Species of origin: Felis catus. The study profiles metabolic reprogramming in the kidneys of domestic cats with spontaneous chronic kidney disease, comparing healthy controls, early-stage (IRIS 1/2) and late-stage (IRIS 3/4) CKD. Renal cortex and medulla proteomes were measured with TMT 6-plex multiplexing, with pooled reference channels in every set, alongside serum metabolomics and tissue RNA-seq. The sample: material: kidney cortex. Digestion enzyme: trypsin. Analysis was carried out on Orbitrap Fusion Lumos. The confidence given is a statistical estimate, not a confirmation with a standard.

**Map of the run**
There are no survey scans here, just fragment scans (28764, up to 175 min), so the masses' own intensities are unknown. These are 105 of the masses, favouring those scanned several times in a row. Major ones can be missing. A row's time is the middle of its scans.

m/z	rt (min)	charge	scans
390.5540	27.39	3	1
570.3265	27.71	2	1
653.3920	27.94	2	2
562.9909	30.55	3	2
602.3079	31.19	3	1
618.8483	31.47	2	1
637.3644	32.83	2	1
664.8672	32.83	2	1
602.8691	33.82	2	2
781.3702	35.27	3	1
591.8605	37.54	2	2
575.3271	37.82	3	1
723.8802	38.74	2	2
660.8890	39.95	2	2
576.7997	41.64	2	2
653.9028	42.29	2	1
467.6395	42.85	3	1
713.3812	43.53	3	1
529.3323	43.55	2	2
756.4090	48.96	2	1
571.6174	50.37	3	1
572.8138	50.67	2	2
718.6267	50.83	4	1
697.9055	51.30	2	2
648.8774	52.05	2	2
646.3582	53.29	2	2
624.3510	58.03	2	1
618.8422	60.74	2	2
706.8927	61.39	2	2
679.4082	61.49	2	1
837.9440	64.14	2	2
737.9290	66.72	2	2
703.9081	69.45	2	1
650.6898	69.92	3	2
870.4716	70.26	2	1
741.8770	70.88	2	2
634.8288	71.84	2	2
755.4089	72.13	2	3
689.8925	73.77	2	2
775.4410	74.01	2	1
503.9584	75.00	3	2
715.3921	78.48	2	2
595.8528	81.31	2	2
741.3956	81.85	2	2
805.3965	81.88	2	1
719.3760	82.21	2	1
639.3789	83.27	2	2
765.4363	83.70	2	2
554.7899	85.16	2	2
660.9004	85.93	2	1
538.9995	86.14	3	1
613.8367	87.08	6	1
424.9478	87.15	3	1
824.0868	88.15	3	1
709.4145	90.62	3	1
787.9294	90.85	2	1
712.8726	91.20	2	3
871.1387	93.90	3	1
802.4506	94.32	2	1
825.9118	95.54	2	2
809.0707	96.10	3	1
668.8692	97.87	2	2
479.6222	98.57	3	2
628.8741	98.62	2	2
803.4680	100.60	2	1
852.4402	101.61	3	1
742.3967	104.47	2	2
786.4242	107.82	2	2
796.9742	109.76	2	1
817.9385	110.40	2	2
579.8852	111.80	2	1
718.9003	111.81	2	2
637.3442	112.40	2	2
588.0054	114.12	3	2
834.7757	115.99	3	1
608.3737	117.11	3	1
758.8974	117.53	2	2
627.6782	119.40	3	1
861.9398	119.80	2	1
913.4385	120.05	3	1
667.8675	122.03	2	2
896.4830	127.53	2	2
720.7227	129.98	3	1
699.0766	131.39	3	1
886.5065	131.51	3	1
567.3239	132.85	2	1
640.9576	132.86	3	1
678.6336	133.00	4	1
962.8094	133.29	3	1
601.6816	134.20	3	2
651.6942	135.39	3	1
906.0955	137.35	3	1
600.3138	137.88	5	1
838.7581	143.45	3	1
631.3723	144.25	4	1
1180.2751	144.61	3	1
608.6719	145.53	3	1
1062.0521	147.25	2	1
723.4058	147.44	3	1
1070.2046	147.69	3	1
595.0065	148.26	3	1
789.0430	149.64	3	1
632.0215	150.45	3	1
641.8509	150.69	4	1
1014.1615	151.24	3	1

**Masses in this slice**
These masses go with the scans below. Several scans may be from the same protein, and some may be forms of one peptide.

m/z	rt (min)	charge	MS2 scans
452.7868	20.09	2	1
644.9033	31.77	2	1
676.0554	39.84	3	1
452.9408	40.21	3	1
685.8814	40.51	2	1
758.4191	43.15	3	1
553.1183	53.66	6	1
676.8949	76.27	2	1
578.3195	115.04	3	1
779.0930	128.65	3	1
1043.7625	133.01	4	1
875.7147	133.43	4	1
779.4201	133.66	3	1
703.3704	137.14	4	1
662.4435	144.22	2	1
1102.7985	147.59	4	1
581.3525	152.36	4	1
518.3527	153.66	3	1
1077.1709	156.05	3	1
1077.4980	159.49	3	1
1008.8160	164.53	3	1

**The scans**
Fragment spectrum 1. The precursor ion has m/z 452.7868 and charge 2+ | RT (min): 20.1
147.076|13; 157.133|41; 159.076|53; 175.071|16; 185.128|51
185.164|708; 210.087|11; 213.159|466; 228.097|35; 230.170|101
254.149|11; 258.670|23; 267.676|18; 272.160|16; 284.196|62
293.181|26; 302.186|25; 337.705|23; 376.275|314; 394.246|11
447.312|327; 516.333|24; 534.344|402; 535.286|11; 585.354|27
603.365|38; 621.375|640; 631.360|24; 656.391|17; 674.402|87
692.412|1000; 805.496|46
Hits: {"VLASSAK[TMT6plex]": "almost certain"}
Source protein: Albumin (ALB, P49064)
Ion assignments: 147.076: int SS-CO | 157.133: int LA-CO | 159.076: int AS | 175.071: int SS | 185.128: int LA | 185.164: a2 | 213.159: b2 | 230.170: whole tag | 254.149: int LAS-H2O | 272.160: int LAS | 284.196: b3 | 302.186: y4-H2O 2+ | 337.705: y5-H2O 2+ | 376.275: y1 | 394.246: y6-H2O 2+ | 447.312: y2 | 516.333: y3-H2O | 534.344: y3 | 603.365: y4-H2O | 621.375: y4 | 674.402: y5-H2O | 692.412: y5 | 805.496: y6

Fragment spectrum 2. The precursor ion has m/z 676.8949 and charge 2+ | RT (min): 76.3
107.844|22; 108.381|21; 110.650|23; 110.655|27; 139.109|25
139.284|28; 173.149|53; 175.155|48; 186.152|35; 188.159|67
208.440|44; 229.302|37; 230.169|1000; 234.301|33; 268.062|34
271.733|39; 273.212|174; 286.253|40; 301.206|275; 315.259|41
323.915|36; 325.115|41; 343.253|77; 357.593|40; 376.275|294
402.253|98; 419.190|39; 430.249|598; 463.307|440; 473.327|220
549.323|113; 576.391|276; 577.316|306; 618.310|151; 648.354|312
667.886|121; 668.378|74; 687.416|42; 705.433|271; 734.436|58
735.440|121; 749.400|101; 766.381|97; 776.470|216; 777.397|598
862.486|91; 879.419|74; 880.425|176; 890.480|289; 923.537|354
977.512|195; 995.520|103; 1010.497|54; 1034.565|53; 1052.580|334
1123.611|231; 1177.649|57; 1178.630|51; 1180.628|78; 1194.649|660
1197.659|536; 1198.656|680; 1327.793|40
Hits: {"[TMT6plex]-AEFAEISK[TMT6plex]": "almost certain"}
Source protein: Albumin (ALB, P49064)
Ion assignments: 230.169: whole tag | 273.212: a1 | 301.206: b1 | 376.275: y1 | 402.253: a2 | 430.249: b2 | 463.307: y2 | 549.323: a3 | 576.391: y3 | 577.316: b3 | 648.354: b4 | 667.886: p-H2O 2+ | 668.378: p-NH3 2+ | 687.416: y4-H2O | 705.433: y4 | 749.400: a5 | 776.470: y5 | 777.397: b5 | 862.486: a6 | 890.480: b6 | 923.537: y6 | 977.512: b7 | 1034.565: y7-H2O | 1052.580: y7

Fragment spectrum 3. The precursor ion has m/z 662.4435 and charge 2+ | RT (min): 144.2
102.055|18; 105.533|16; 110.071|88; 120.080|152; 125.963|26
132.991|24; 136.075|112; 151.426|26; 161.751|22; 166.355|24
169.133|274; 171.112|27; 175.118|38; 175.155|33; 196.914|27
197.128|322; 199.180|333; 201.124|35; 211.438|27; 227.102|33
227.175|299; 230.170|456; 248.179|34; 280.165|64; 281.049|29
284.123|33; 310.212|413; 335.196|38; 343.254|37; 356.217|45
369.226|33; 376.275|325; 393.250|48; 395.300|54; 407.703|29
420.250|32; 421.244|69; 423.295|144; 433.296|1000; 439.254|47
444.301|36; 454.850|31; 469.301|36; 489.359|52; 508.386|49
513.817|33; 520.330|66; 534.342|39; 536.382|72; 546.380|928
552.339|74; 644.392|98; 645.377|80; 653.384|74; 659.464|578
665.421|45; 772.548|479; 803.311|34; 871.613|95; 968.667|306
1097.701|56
Hits: {"LLEPVLLLGK[TMT6plex]": "almost certain"}
Source protein: Small ribosomal subunit protein uS9 (RPS16, A0ABI7X3J0)
Ion assignments: 102.055: imm E | 169.133: int PV-CO | 171.112: int LG | 197.128: int PV | 199.180: a2 | 227.102: int EP | 227.175: b2 | 230.170: whole tag | 310.212: int PVL | 356.217: b3 | 376.275: y1 | 423.295: int PVLL | 433.296: y2 | 439.254: int LEPV | 536.382: int PVLLL | 546.380: y3 | 552.339: b5 | 659.464: y4 | 665.421: b6 | 772.548: y5 | 871.613: y6 | 968.667: y7 | 1097.701: y8

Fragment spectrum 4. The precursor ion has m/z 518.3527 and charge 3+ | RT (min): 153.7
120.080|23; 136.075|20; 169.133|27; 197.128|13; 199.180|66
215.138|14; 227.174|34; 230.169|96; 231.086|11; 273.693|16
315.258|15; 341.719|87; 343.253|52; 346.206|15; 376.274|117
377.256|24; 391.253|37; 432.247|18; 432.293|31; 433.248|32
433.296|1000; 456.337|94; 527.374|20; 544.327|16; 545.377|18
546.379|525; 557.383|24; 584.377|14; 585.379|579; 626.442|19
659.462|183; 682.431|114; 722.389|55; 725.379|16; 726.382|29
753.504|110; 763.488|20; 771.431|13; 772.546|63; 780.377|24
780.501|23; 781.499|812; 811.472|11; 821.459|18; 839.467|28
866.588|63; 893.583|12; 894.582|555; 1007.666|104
Against scan 3, the neutral mass is about 229.16 Da heavier. The peaks in common include scan 3's y1, y2, y3, y4 and y5. Moved by the same mass: that scan's b2 to 456.337, b3 to 585.379, b5 to 781.499, b6 to 894.582.
Hits: {"[TMT6plex]-LLEPVLLLGK[TMT6plex]": "almost certain"}
Source protein: Small ribosomal subunit protein uS9 (RPS16, A0ABI7X3J0)
Ion assignments: 169.133: int PV-CO | 197.128: int PV | 199.180: int LL-CO | 227.174: int LL | 230.169: whole tag | 273.693: y3 2+ | 315.258: a1 | 343.253: b1 | 376.274: y1 | 433.296: y2 | 456.337: b2 | 546.379: y3 | 557.383: a3 | 585.379: b3 | 659.462: y4 | 682.431: b4 | 753.504: a5 | 763.488: b5-H2O | 772.546: y5 | 781.499: b5 | 866.588: a6 | 894.582: b6 | 1007.666: b7

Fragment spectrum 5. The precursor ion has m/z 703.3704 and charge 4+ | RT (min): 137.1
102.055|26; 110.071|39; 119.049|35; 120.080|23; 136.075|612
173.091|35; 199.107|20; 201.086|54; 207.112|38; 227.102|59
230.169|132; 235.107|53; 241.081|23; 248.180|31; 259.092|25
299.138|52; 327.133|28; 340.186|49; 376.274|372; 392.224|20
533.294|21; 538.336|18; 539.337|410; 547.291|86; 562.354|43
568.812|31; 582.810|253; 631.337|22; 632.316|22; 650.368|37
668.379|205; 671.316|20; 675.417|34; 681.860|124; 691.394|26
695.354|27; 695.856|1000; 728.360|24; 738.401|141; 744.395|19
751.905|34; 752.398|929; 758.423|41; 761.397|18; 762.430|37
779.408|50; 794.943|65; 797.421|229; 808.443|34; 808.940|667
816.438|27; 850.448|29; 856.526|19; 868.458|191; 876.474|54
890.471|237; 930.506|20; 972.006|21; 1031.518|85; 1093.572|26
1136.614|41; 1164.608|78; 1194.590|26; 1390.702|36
Hits: {"[TMT6plex]-RHPYFYAPELLYYAEEYK[TMT6plex]": "almost certain"}
Source protein: Albumin (ALB, P49064)
Ion assignments: 102.055: imm E | 110.071: imm H | 120.080: imm F | 136.075: imm Y | 173.091: int AE-CO | 199.107: int PE-CO | 201.086: int AE | 207.112: int YA-CO | 227.102: int PE | 230.169: whole tag | 235.107: int YA | 241.081: int EE-H2O | 259.092: int EE | 299.138: int YY-CO | 327.133: int YY | 340.186: int PEL | 376.274: y1 | 392.224: b4 2+ | 539.337: y2 | 547.291: b6 2+ | 582.810: b7 2+ | 631.337: b8 2+ | 650.368: y3-H2O | 668.379: y3 | 695.856: b9 2+ | 752.398: b10 2+ | 779.408: y4-H2O | 797.421: y4 | 808.940: b11 2+ | 850.448: y5-H2O | 868.458: y5 | 890.471: b12 2+ | 930.506: b5 | 972.006: b13 2+ | 1031.518: y6 | 1093.572: b6 | 1136.614: a7 | 1164.608: b7 | 1194.590: y7 | 1390.702: b9

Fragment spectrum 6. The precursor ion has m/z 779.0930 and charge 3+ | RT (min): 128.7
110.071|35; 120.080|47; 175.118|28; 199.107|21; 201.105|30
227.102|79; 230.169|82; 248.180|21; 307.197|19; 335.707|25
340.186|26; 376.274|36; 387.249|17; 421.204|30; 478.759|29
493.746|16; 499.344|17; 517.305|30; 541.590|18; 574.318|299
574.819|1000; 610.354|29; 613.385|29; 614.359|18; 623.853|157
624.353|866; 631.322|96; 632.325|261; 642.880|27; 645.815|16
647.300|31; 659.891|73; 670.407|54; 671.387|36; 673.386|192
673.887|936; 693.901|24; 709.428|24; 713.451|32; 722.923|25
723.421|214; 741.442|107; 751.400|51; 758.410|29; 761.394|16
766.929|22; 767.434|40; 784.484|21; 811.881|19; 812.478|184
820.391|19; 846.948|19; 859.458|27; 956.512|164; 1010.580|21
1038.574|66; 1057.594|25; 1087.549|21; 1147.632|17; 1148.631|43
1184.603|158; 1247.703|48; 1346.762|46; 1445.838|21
Hits: {"[TMT6plex]-GIVNGAAPELPMPTSGPVVGSR": "almost certain"}
Source protein: V-type proton ATPase subunit B, brain isoform (PGM1, A0ABI7ZMF7)
Ion assignments: 175.118: y1 | 230.169: whole tag | 478.759: y10 2+ | 499.344: b3 | 517.305: y5 | 613.385: b4 | 614.359: y6 | 670.407: b5 | 713.451: a6 | 741.442: b6 | 758.410: y8 | 784.484: a7 | 812.478: b7 | 859.458: y9 | 956.512: y10 | 1010.580: a9 | 1038.574: b9 | 1087.549: y11 | 1184.603: y12

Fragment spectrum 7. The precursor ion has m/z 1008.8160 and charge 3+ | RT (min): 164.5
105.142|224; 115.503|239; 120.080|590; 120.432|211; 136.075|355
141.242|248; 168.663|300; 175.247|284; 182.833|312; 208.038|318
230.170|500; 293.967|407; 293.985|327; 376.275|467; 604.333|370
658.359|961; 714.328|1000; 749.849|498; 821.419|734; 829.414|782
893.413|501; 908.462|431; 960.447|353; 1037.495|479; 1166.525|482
Hits: {"[TMT6plex]-DVVDYSEENFAIVFAAMGVNM[Oxidation]ETAR as its M+1 isotope": "highly likely"}
Source protein: V-type proton ATPase subunit B, brain isoform (PGM1, A0ABI7ZMF7)
Ion assignments: 120.080: imm F | 136.075: imm Y | 230.170: whole tag | 658.359: b4 | 821.419: b5 | 829.414: y8-CH4SO | 893.413: y8 | 908.462: b6 | 960.447: y9-CH4SO | 1037.495: b7 | 1166.525: b8

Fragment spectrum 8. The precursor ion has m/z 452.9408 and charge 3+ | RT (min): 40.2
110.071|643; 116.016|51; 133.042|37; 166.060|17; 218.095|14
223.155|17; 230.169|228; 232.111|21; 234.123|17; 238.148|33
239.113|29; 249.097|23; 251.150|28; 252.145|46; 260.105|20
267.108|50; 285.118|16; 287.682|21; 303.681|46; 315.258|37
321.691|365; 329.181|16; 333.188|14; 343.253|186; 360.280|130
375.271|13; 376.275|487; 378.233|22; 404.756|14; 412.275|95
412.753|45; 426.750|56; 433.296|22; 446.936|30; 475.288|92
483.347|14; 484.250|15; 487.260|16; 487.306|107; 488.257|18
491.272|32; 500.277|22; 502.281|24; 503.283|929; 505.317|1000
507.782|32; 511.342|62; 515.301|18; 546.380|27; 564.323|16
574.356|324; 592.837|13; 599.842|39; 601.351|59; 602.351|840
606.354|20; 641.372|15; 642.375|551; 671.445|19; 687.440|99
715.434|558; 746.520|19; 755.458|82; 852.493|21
Hits: {"[TMT6plex]-LC[Carbamidomethyl]VLHEK[TMT6plex]": "almost certain"}
Source protein: Albumin (ALB, P49064)
Ion assignments: 110.071: imm H | 133.042: imm C(cam) | 223.155: int LH-CO | 230.169: whole tag | 232.111: int C[Carbamidomethyl]V-CO | 239.113: int HE-CO | 249.097: int HE-H2O | 251.150: int LH | 260.105: int C[Carbamidomethyl]V | 267.108: int HE | 315.258: a1 | 321.691: y3 2+ | 343.253: b1 | 376.275: y1 | 378.233: y4 2+ | 426.750: b5 2+ | 446.936: p-H2O 3+ | 475.288: a2 | 487.306: y2-H2O | 491.272: b6 2+ | 503.283: b2 | 505.317: y2 | 507.782: y6 2+ | 574.356: a3 | 602.351: b3 | 642.375: y3 | 687.440: a4 | 715.434: b4 | 755.458: y4 | 852.493: b5

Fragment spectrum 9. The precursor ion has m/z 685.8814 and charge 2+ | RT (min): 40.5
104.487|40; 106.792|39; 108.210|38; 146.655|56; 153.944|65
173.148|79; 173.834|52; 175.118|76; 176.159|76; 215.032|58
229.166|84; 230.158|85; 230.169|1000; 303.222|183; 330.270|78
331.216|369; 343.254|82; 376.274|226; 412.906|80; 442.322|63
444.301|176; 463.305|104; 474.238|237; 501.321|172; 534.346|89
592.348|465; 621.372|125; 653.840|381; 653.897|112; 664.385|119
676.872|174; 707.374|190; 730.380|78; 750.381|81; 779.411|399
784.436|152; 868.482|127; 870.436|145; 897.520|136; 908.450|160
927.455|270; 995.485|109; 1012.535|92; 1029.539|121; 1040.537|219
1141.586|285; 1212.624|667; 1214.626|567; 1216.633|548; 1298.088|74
Hits: {"[TMT6plex]-TLGYDESK[TMT6plex]": "almost certain"}
Source protein: WH2 domain-containing protein (ESPN, A0ABI7ZCT9)
Ion assignments: 230.169: whole tag | 303.222: a1 | 331.216: b1 | 376.274: y1 | 444.301: b2 | 463.305: y2 | 501.321: b3 | 592.348: y3 | 664.385: b4 | 676.872: p-H2O 2+ | 707.374: y4 | 779.411: b5 | 870.436: y5 | 908.450: b6 | 927.455: y6 | 995.485: b7 | 1040.537: y7

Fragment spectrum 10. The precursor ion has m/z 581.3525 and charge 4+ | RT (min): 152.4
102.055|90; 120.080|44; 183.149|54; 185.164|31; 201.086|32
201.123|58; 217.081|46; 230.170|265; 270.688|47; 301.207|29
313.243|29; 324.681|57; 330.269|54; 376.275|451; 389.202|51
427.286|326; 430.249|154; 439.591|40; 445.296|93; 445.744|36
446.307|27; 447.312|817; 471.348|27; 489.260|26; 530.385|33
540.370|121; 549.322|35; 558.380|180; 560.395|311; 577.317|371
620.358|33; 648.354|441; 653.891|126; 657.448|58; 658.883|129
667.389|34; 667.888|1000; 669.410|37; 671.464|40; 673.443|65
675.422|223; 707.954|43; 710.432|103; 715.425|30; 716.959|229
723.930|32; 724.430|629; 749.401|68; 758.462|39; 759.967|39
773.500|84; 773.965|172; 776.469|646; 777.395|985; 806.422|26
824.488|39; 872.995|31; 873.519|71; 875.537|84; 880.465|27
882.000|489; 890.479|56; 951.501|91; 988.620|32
Against scan 2, this peptide measures about 969.61 Da heavier. Shared peaks include that scan's b1, b2, b3, b4, b5, b6 and y1.
Hits: {"[TMT6plex]-AEFAEISK[TMT6plex]LVTDLAK[TMT6plex]": "almost certain"}
Source protein: Albumin (ALB, P49064)
Ion assignments: 102.055: imm E | 120.080: imm F | 201.086: int AE | 201.123: int IS | 217.081: int TD | 230.170: whole tag | 301.207: b1 | 376.275: y1 | 427.286: int SK[TMT6plex]-H2O | 430.249: b2 | 445.296: int SK[TMT6plex] | 447.312: y2 | 471.348: int K[TMT6plex]L | 540.370: int ISK[TMT6plex]-H2O | 549.322: a3 | 558.380: int ISK[TMT6plex] | 560.395: y3 | 577.317: b3 | 620.358: a4 | 648.354: b4 | 657.448: int SK[TMT6plex]LV | 658.883: b8-H2O 2+ | 667.888: b8 2+ | 671.464: int ISK[TMT6plex]L | 673.443: y8 2+ | 675.422: y4 | 707.954: y9-H2O 2+ | 715.425: b9-H2O 2+ | 716.959: y9 2+ | 724.430: b9 2+ | 749.401: a5 | 758.462: y5-H2O | 773.500: y10 2+ | 773.965: b10 2+ | 776.469: y5 | 777.395: b5 | 824.488: b11 2+ | 872.995: b12-H2O 2+ | 875.537: y6 | 882.000: b12 2+ | 890.479: b6 | 988.620: y7

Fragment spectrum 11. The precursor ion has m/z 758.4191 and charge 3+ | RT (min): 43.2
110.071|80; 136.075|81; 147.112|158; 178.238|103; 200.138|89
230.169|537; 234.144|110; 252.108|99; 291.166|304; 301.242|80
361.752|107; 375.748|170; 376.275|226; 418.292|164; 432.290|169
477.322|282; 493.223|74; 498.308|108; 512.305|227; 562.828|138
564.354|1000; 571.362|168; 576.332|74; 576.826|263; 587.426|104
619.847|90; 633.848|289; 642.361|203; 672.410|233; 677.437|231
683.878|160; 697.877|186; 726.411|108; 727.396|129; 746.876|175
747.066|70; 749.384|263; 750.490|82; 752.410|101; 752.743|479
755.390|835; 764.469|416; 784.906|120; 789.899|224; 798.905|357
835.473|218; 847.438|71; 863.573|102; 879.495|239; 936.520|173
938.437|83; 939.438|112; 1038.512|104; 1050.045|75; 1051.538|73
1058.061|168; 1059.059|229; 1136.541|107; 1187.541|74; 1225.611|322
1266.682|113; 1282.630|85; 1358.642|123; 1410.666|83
Hits: {"[TMT6plex]-K[TMT6plex]YIC[Carbamidomethyl]ENQDSISTK[TMT6plex]": "almost certain"}
Source protein: Albumin (ALB, P49064)
Ion assignments: 136.075: imm Y | 230.169: whole tag | 375.748: b2 2+ | 376.275: y1 | 432.290: b3 2+ | 477.322: y2 | 512.305: b4 2+ | 564.354: y3 | 576.826: b5 2+ | 587.426: b1 | 633.848: b6 2+ | 677.437: y4 | 697.877: b7 2+ | 746.876: b8-NH3 2+ | 750.490: b2 | 752.410: p-H2O 3+ | 752.743: p-NH3 3+ | 755.390: b8 2+ | 764.469: y5 | 789.899: b9-H2O 2+ | 798.905: b9 2+ | 863.573: b3 | 879.495: y6 | 1266.682: b6 | 1410.666: y10

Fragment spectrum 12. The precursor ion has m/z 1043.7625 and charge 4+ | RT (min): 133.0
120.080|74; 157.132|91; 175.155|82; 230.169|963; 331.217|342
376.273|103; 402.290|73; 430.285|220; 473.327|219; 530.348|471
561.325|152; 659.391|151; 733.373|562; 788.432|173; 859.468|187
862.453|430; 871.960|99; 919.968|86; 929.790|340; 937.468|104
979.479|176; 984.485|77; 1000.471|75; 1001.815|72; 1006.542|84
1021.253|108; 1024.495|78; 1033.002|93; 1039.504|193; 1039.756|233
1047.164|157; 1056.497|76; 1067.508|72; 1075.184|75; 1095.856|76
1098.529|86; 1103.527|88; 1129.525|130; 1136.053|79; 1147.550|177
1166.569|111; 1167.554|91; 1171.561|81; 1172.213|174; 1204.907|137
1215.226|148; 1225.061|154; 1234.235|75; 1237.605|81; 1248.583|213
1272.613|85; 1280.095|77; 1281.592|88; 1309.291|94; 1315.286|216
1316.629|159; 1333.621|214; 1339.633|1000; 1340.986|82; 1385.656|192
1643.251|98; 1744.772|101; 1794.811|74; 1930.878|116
Hits: {"[TMT6plex]-TVMGDFGSFVDK[TMT6plex]C[Carbamidomethyl]C[Carbamidomethyl]AAEDK[TMT6plex]EAC[Carbamidomethyl]FAEEGPK[TMT6plex]": "almost certain"}
Source protein: Albumin (ALB, P49064)
Ion assignments: 120.080: imm F | 230.169: whole tag | 331.217: b1 | 376.273: y1 | 402.290: a2 | 430.285: b2 | 473.327: y2 | 530.348: y3 | 561.325: b3 | 659.391: y4 | 733.373: b5 | 788.432: y5 | 859.468: y6 | 862.453: y11 2+ | 871.960: b12 2+ | 919.968: y12 2+ | 929.790: y18 3+ | 937.468: b7 | 984.485: y13 2+ | 1006.542: y7 | 1024.495: b8 | 1039.504: p-NH3 4+ | 1039.756: p-NH3 4+ M+1 | 1067.508: b15 2+ | 1166.569: y8 | 1167.554: b17 2+ | 1171.561: b9 | 1225.061: b18 2+ | 1237.605: y9 | 1385.656: b11

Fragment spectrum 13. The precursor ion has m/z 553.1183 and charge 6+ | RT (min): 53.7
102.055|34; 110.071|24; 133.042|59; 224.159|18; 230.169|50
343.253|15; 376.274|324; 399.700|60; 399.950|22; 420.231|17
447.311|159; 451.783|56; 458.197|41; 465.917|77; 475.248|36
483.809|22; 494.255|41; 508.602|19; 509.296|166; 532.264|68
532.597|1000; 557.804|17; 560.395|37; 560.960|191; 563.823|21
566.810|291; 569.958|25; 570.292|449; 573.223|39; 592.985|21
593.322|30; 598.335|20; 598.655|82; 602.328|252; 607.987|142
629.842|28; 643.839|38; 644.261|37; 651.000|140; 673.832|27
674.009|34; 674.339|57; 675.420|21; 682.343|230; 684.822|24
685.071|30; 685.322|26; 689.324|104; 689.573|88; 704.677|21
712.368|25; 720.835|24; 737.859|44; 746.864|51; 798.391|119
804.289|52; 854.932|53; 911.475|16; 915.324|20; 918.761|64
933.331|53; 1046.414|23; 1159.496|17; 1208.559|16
Hits: {"[TMT6plex]-IHK[TMT6plex]EC[Carbamidomethyl]C[Carbamidomethyl]HGDLLEC[Carbamidomethyl]ADDRADLAK[TMT6plex]": "almost certain"}
Source protein: Albumin (ALB, P49064)
Ion assignments: 102.055: imm E | 110.071: imm H | 133.042: imm C(cam) | 224.159: y2 2+ | 230.169: whole tag | 343.253: b1 | 376.274: y1 | 447.311: y2 | 451.783: y6 2+ | 458.197: int ADDR | 475.248: b7 3+ | 483.809: b4 2+ | 494.255: b8 3+ | 509.296: y7 2+ | 532.597: b9 3+ | 557.804: y8-H2O 2+ | 560.395: y3 | 563.823: b5 2+ | 566.810: y8 2+ | 570.292: b10 3+ | 593.322: y9-H2O 2+ | 602.328: y9 2+ | 607.987: b11 3+ | 643.839: b6 2+ | 651.000: b12 3+ | 673.832: y10-NH3 2+ | 675.420: y4 | 682.343: y10 2+ | 712.368: b7 2+ | 737.859: y11-H2O 2+ | 746.864: y11 2+ | 798.391: b9 2+ | 854.932: b10 2+ | 911.475: b11 2+ | 918.761: b19 3+

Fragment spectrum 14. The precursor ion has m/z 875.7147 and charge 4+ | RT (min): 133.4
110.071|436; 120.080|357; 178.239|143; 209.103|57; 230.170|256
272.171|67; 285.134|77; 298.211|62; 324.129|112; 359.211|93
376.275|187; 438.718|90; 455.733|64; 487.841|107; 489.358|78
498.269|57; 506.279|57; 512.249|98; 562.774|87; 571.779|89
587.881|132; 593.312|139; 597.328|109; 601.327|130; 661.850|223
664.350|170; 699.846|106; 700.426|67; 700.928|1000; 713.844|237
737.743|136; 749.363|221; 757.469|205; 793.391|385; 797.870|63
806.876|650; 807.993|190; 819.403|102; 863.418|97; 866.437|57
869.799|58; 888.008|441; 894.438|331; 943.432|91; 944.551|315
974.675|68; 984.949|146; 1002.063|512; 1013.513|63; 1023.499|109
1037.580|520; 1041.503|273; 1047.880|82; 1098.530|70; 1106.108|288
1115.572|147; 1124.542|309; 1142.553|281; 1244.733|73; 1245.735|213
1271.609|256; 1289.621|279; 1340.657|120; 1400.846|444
Hits: {"[TMT6plex]-EFSAETFTFHADLC[Carbamidomethyl]TLPEAEK[TMT6plex]QIK[TMT6plex]": "almost certain"}
Source protein: Albumin (ALB, P49064)
Ion assignments: 110.071: imm H | 120.080: imm F | 209.103: int HA | 230.170: whole tag | 285.134: int FH | 324.129: int HAD | 359.211: b1 | 376.275: y1 | 487.841: y4 2+ | 489.358: y2 | 506.279: b2 | 587.881: y6 2+ | 593.312: b3 | 664.350: b4 | 700.928: y8 2+ | 713.844: b10 2+ | 737.743: y15 3+ | 749.363: b11 2+ | 757.469: y9 2+ | 793.391: b5 | 797.870: b12-H2O 2+ | 806.876: b12 2+ | 807.993: y10 2+ | 863.418: b13 2+ | 866.437: a6 | 888.008: y11 2+ | 894.438: b6 | 943.432: b14 2+ | 944.551: y12 2+ | 974.675: y4 | 984.949: b15-H2O 2+ | 1002.063: y13 2+ | 1013.513: a7 | 1023.499: b7-H2O | 1037.580: y14 2+ | 1041.503: b7 | 1047.880: y23 3+ | 1106.108: y15 2+ | 1124.542: b8-H2O | 1142.553: b8 | 1271.609: b9-H2O | 1289.621: b9 | 1400.846: y8

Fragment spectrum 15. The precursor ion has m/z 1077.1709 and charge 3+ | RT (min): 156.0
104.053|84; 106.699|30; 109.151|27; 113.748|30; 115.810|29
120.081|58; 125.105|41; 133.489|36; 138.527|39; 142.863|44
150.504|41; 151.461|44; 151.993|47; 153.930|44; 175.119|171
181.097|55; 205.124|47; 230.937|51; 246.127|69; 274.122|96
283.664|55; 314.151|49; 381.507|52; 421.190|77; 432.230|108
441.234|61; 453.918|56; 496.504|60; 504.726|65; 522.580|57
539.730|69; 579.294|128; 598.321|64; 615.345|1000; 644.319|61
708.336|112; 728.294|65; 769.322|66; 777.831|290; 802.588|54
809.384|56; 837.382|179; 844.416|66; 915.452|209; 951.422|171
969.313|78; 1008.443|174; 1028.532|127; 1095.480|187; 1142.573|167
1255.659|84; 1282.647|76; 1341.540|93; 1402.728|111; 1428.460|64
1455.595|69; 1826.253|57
Hits: {"[TMT6plex]-SDFEENGSMDNVC[Carbamidomethyl]LFLNLANDPTIER": "almost certain"}
Source protein: V-type proton ATPase subunit B, brain isoform (PGM1, A0ABI7ZMF7)
Ion assignments: 104.053: imm M | 120.081: imm F | 175.119: y1 | 246.127: int C[Carbamidomethyl]L-CO | 274.122: int C[Carbamidomethyl]L | 421.190: int C[Carbamidomethyl]LF | 432.230: b2 | 441.234: int PTIE | 579.294: b3 | 598.321: y5-NH3 | 615.345: y5 | 708.336: b4 | 809.384: a5 | 837.382: b5 | 844.416: y7 | 915.452: y8 | 951.422: b6 | 1008.443: b7 | 1028.532: y9 | 1095.480: b8 | 1142.573: y10 | 1255.659: y11 | 1341.540: b10 | 1402.728: y12 | 1455.595: b11

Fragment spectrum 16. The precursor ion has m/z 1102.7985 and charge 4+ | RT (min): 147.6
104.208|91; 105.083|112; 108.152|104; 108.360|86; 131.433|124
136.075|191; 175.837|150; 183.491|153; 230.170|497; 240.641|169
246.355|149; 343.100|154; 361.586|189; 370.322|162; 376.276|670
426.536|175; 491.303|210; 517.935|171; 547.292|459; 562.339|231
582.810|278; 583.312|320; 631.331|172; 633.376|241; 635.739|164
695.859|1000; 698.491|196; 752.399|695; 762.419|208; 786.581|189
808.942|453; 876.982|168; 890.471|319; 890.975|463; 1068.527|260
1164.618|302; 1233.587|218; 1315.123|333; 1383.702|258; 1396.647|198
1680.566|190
Hits: {"[TMT6plex]-RHPYFYAPELLYYAEEYK[TMT6plex]GVFTEC[Carbamidomethyl]C[Carbamidomethyl]EAADK[TMT6plex] as its M+1 isotope": "highly likely"}
Source protein: Albumin (ALB, P49064)
Ion assignments: 136.075: imm Y | 230.170: whole tag | 376.276: y1 | 491.303: y2 | 547.292: b6 2+ | 562.339: y3 | 582.810: b7 2+ | 583.312: b7 2+ M+1 | 631.331: b8 2+ | 633.376: y4 | 695.859: b9 2+ | 752.399: b10 2+ | 762.419: y5 | 808.942: b11 2+ | 890.471: b12 2+ | 890.975: b12 2+ M+1 | 1068.527: y14 2+ | 1164.618: b7

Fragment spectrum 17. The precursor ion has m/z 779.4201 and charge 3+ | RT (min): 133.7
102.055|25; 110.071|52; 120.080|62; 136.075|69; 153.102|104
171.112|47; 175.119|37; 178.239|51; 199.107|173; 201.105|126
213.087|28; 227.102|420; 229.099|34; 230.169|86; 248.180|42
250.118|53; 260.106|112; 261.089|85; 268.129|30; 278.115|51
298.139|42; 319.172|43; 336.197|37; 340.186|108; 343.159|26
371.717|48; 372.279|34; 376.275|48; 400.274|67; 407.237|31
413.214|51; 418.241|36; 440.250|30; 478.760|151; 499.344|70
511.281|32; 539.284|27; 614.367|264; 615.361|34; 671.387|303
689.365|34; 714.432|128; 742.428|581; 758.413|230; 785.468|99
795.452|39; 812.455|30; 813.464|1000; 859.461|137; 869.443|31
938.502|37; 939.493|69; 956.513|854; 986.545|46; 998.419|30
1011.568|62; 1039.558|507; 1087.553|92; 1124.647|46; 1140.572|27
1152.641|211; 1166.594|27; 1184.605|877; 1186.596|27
Compared with scan 6, the neutral mass is about 0.98 Da heavier. The peaks in common include that scan's b3, y1, y8, y9, y10, y10 2+, y11 and y12. Shifted by that mass: scan 6's b4 to 614.367, b5 to 671.387, b6 to 742.428, b7 to 813.464, b9 to 1039.558.
Hits: {"[TMT6plex]-GIVN[Deamidated]GAAPELPMPTSGPVVGSR": "highly likely"}
Source protein: V-type proton ATPase subunit B, brain isoform (PGM1, A0ABI7ZMF7)
Ion assignments: 102.055: imm E | 171.112: int PT-CO | 175.119: y1 | 199.107: int PT | 201.105: int PM-CO | 227.102: int PE | 229.099: int PM | 230.169: whole tag | 298.139: int APE | 319.172: y3 | 336.197: y7 2+ | 340.186: int PEL | 343.159: int VN[Deamidated]GA | 372.279: a2 | 400.274: b2 | 418.241: y4 | 440.250: int PVVGS | 478.760: y10 2+ | 499.344: b3 | 539.284: int PTSGPV | 614.367: b4 | 671.387: b5 | 714.432: a6 | 742.428: b6 | 758.413: y8 | 785.468: a7 | 795.452: b7-H2O | 813.464: b7 | 859.461: y9 | 938.502: y10-H2O | 939.493: y10-NH3 | 956.513: y10 | 1011.568: a9 | 1039.558: b9 | 1087.553: y11 | 1124.647: a10 | 1152.641: b10 | 1166.594: y12-H2O | 1184.605: y12

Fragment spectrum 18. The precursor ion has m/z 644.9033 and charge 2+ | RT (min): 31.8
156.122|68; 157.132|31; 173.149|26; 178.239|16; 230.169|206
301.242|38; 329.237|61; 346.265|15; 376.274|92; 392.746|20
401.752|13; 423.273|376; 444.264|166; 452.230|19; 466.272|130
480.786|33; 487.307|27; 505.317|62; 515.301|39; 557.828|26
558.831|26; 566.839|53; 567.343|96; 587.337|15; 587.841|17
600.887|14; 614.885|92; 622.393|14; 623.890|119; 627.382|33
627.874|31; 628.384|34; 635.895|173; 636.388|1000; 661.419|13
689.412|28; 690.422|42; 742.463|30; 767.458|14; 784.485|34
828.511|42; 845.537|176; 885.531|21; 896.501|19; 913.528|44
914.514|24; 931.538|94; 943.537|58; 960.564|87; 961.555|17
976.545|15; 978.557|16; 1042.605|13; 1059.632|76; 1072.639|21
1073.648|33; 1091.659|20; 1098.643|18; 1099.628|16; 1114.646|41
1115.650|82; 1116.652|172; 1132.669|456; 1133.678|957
Hits: {"[TMT6plex]-VDALREK[TMT6plex]": "almost certain"}
Source protein: Albumin (ALB, P49064)
Ion assignments: 230.169: whole tag | 301.242: a1 | 329.237: b1 | 376.274: y1 | 392.746: b5 2+ | 423.273: y5 2+ | 444.264: b2 | 480.786: y6 2+ | 487.307: a3 | 505.317: y2 | 515.301: b3 | 628.384: b4 | 635.895: p-H2O 2+ | 636.388: p-NH3 2+ | 661.419: y3 | 767.458: b5-NH3 | 784.485: b5 | 828.511: y5-NH3 | 845.537: y5 | 885.531: a6 | 896.501: b6-NH3 | 913.528: b6 | 943.537: y6-NH3 | 960.564: y6

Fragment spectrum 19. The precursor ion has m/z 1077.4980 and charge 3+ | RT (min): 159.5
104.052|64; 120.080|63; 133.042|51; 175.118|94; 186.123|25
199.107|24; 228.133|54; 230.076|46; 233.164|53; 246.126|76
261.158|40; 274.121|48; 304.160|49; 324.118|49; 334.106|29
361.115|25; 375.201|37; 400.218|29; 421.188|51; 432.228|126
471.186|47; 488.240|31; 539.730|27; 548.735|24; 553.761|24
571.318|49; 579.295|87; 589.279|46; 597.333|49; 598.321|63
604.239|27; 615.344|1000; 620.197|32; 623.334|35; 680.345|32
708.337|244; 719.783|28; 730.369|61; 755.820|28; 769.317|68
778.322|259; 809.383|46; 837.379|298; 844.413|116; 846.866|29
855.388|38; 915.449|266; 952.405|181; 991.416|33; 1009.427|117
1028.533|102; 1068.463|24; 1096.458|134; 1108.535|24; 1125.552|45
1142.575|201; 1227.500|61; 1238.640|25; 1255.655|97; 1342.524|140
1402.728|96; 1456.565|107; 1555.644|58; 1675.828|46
Against scan 15, this peptide measures about 0.98 Da heavier. Shared peaks include scan 15's y1, y5, y7, y8, y9, y10, y11 and y12. Shifted by that mass: scan 15's b6 to 952.405, b7 to 1009.427, b8 to 1096.458, b10 to 1342.524, b11 to 1456.565.
Hits: {"[TMT6plex]-SDFEEN[Deamidated]GSMDNVC[Carbamidomethyl]LFLNLANDPTIER": "almost certain"}
Source protein: V-type proton ATPase subunit B, brain isoform (PGM1, A0ABI7ZMF7)
Ion assignments: 104.052: imm M | 120.080: imm F | 133.042: imm C(cam) | 175.118: y1 | 199.107: int PT | 228.133: int LN | 230.076: int DN | 233.164: int LF-CO | 246.126: int C[Carbamidomethyl]L-CO | 261.158: int LF | 274.121: int C[Carbamidomethyl]L | 304.160: y2 | 334.106: int SMD | 361.115: int MDN | 375.201: int FLN | 400.218: y3-NH3 | 421.188: int C[Carbamidomethyl]LF | 432.228: b2 | 579.295: b3 | 597.333: y5-H2O | 598.321: y5-NH3 | 615.344: y5 | 680.345: a4 | 708.337: b4 | 730.369: y6 | 809.383: a5 | 837.379: b5 | 844.413: y7 | 915.449: y8 | 952.405: b6 | 991.416: b7-H2O | 1009.427: b7 | 1028.533: y9 | 1068.463: a8 | 1096.458: b8 | 1125.552: y10-NH3 | 1142.575: y10 | 1227.500: b9 | 1238.640: y11-NH3 | 1255.655: y11 | 1342.524: b10 | 1402.728: y12 | 1456.565: b11 | 1555.644: b12 | 1675.828: y14

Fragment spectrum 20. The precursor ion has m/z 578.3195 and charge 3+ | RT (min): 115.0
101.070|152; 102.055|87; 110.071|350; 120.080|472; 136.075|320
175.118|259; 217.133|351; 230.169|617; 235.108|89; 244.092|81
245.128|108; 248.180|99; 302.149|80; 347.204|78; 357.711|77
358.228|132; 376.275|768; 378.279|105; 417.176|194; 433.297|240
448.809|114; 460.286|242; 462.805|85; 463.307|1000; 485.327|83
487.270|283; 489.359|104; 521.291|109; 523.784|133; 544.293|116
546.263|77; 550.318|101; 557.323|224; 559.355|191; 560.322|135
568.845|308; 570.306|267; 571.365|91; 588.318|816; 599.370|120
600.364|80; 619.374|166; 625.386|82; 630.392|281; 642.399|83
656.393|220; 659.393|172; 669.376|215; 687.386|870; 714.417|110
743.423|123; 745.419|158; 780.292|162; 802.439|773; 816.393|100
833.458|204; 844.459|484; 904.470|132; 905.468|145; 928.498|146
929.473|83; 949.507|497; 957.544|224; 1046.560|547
Hits: {"[TMT6plex]-QETVPFGDAVLATR": "almost certain"}
Source protein: Glutamine-dependent NAD(+) synthetase (NADSYN1, A0ABI7W2E5)
Ion assignments: 101.070: imm Q | 102.055: imm E | 120.080: imm F | 175.118: y1 | 217.133: int PF-CO | 230.169: whole tag | 244.092: int GDA | 245.128: int PF | 302.149: int PFG | 347.204: y3 | 358.228: b1 | 417.176: int PFGD | 460.286: y4 | 487.270: b2 | 523.784: y10 2+ | 559.355: y5 | 560.322: a3 | 570.306: b3-H2O | 588.318: b3 | 630.392: y6 | 659.393: a4 | 669.376: b4-H2O | 687.386: b4 | 745.419: y7 | 802.439: y8 | 949.507: y9 | 1046.560: y10

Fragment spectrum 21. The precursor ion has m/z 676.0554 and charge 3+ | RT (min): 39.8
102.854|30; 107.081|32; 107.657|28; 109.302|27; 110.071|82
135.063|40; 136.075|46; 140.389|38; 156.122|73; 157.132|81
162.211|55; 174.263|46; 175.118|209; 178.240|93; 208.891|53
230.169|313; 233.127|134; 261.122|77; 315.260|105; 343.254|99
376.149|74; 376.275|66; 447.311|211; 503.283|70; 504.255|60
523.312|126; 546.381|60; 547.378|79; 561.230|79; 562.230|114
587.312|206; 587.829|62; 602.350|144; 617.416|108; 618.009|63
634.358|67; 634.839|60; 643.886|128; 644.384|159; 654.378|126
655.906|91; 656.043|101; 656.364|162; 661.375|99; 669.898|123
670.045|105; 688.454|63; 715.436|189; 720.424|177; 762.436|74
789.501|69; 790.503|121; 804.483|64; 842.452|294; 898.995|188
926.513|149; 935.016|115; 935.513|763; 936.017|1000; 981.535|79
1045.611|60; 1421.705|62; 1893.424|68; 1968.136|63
Against scan 8, the neutral mass is about 669.34 Da heavier. The peaks in common include that scan's b1, b2, b3 and b4. Shifted by that mass, divided by the ion's charge: scan 8's y1 to 1045.611 (y7 here), y3 2+ to 656.364 (y9 2+ here), y6 2+ to 842.452 (y12 2+ here).
Hits: {"[TMT6plex]-LC[Carbamidomethyl]VLHEK[TMT6plex]TPVSER": "almost certain"}
Source protein: Albumin (ALB, P49064)
Ion assignments: 110.071: imm H | 175.118: y1 | 230.169: whole tag | 315.260: a1 | 343.254: b1 | 503.283: b2 | 523.312: y7 2+ | 587.312: y5 | 587.829: y8 2+ | 602.350: b3 | 656.364: y9 2+ | 669.898: b7 2+ | 670.045: p-H2O 3+ | 715.436: b4 | 720.424: b8 2+ | 762.436: y11 2+ | 842.452: y12 2+ | 926.513: b12 2+ | 981.535: b6 | 1045.611: y7

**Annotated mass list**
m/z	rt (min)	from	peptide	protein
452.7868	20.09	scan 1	VLASSAK[TMT6plex]	ALB
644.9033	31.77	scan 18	[TMT6plex]-VDALREK[TMT6plex]	ALB
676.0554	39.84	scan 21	[TMT6plex]-LC[Carbamidomethyl]VLHEK[TMT6plex]TPVSER	ALB
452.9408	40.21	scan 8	[TMT6plex]-LC[Carbamidomethyl]VLHEK[TMT6plex]	ALB
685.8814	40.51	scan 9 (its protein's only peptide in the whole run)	[TMT6plex]-TLGYDESK[TMT6plex]	ESPN (rests on one peptide)
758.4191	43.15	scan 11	[TMT6plex]-K[TMT6plex]YIC[Carbamidomethyl]ENQDSISTK[TMT6plex]	ALB
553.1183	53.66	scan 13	[TMT6plex]-IHK[TMT6plex]EC[Carbamidomethyl]C[Carbamidomethyl]HGDLLEC[Carbamidomethyl]ADDRADLAK[TMT6plex]	ALB
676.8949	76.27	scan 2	[TMT6plex]-AEFAEISK[TMT6plex]	ALB
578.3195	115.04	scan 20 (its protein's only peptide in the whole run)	[TMT6plex]-QETVPFGDAVLATR	NADSYN1 (rests on one peptide)
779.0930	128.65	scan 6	[TMT6plex]-GIVNGAAPELPMPTSGPVVGSR	PGM1
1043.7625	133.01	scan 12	[TMT6plex]-TVMGDFGSFVDK[TMT6plex]C[Carbamidomethyl]C[Carbamidomethyl]AAEDK[TMT6plex]EAC[Carbamidomethyl]FAEEGPK[TMT6plex]	ALB
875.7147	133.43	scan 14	[TMT6plex]-EFSAETFTFHADLC[Carbamidomethyl]TLPEAEK[TMT6plex]QIK[TMT6plex]	ALB
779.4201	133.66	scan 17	[TMT6plex]-GIVN[Deamidated]GAAPELPMPTSGPVVGSR	PGM1
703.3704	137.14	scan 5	[TMT6plex]-RHPYFYAPELLYYAEEYK[TMT6plex]	ALB
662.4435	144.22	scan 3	LLEPVLLLGK[TMT6plex]	RPS16
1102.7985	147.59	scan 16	[TMT6plex]-RHPYFYAPELLYYAEEYK[TMT6plex]GVFTEC[Carbamidomethyl]C[Carbamidomethyl]EAADK[TMT6plex] as its M+1 isotope	ALB
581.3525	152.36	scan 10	[TMT6plex]-AEFAEISK[TMT6plex]LVTDLAK[TMT6plex]	ALB
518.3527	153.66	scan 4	[TMT6plex]-LLEPVLLLGK[TMT6plex]	RPS16
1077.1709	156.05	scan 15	[TMT6plex]-SDFEENGSMDNVC[Carbamidomethyl]LFLNLANDPTIER	PGM1
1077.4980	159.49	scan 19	[TMT6plex]-SDFEEN[Deamidated]GSMDNVC[Carbamidomethyl]LFLNLANDPTIER	PGM1
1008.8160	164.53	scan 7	[TMT6plex]-DVVDYSEENFAIVFAAMGVNM[Oxidation]ETAR as its M+1 isotope	PGM1

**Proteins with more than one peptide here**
- Scans 1, 2, 5, 8, 10, 11, 12, 13, 14, 16, 18 and 21: 12 peptides of Albumin (ALB, P49064). These scans cover residues 169-198, 206-219, 250-298, 484-496, 525-548 and 570-598 of its 608 residues.
- Scans 6, 7, 15, 17 and 19: 3 peptides of V-type proton ATPase subunit B, brain isoform (PGM1, A0ABI7ZMF7). These scans cover residues 149-170, 376-400 and 404-429 of its 669 residues.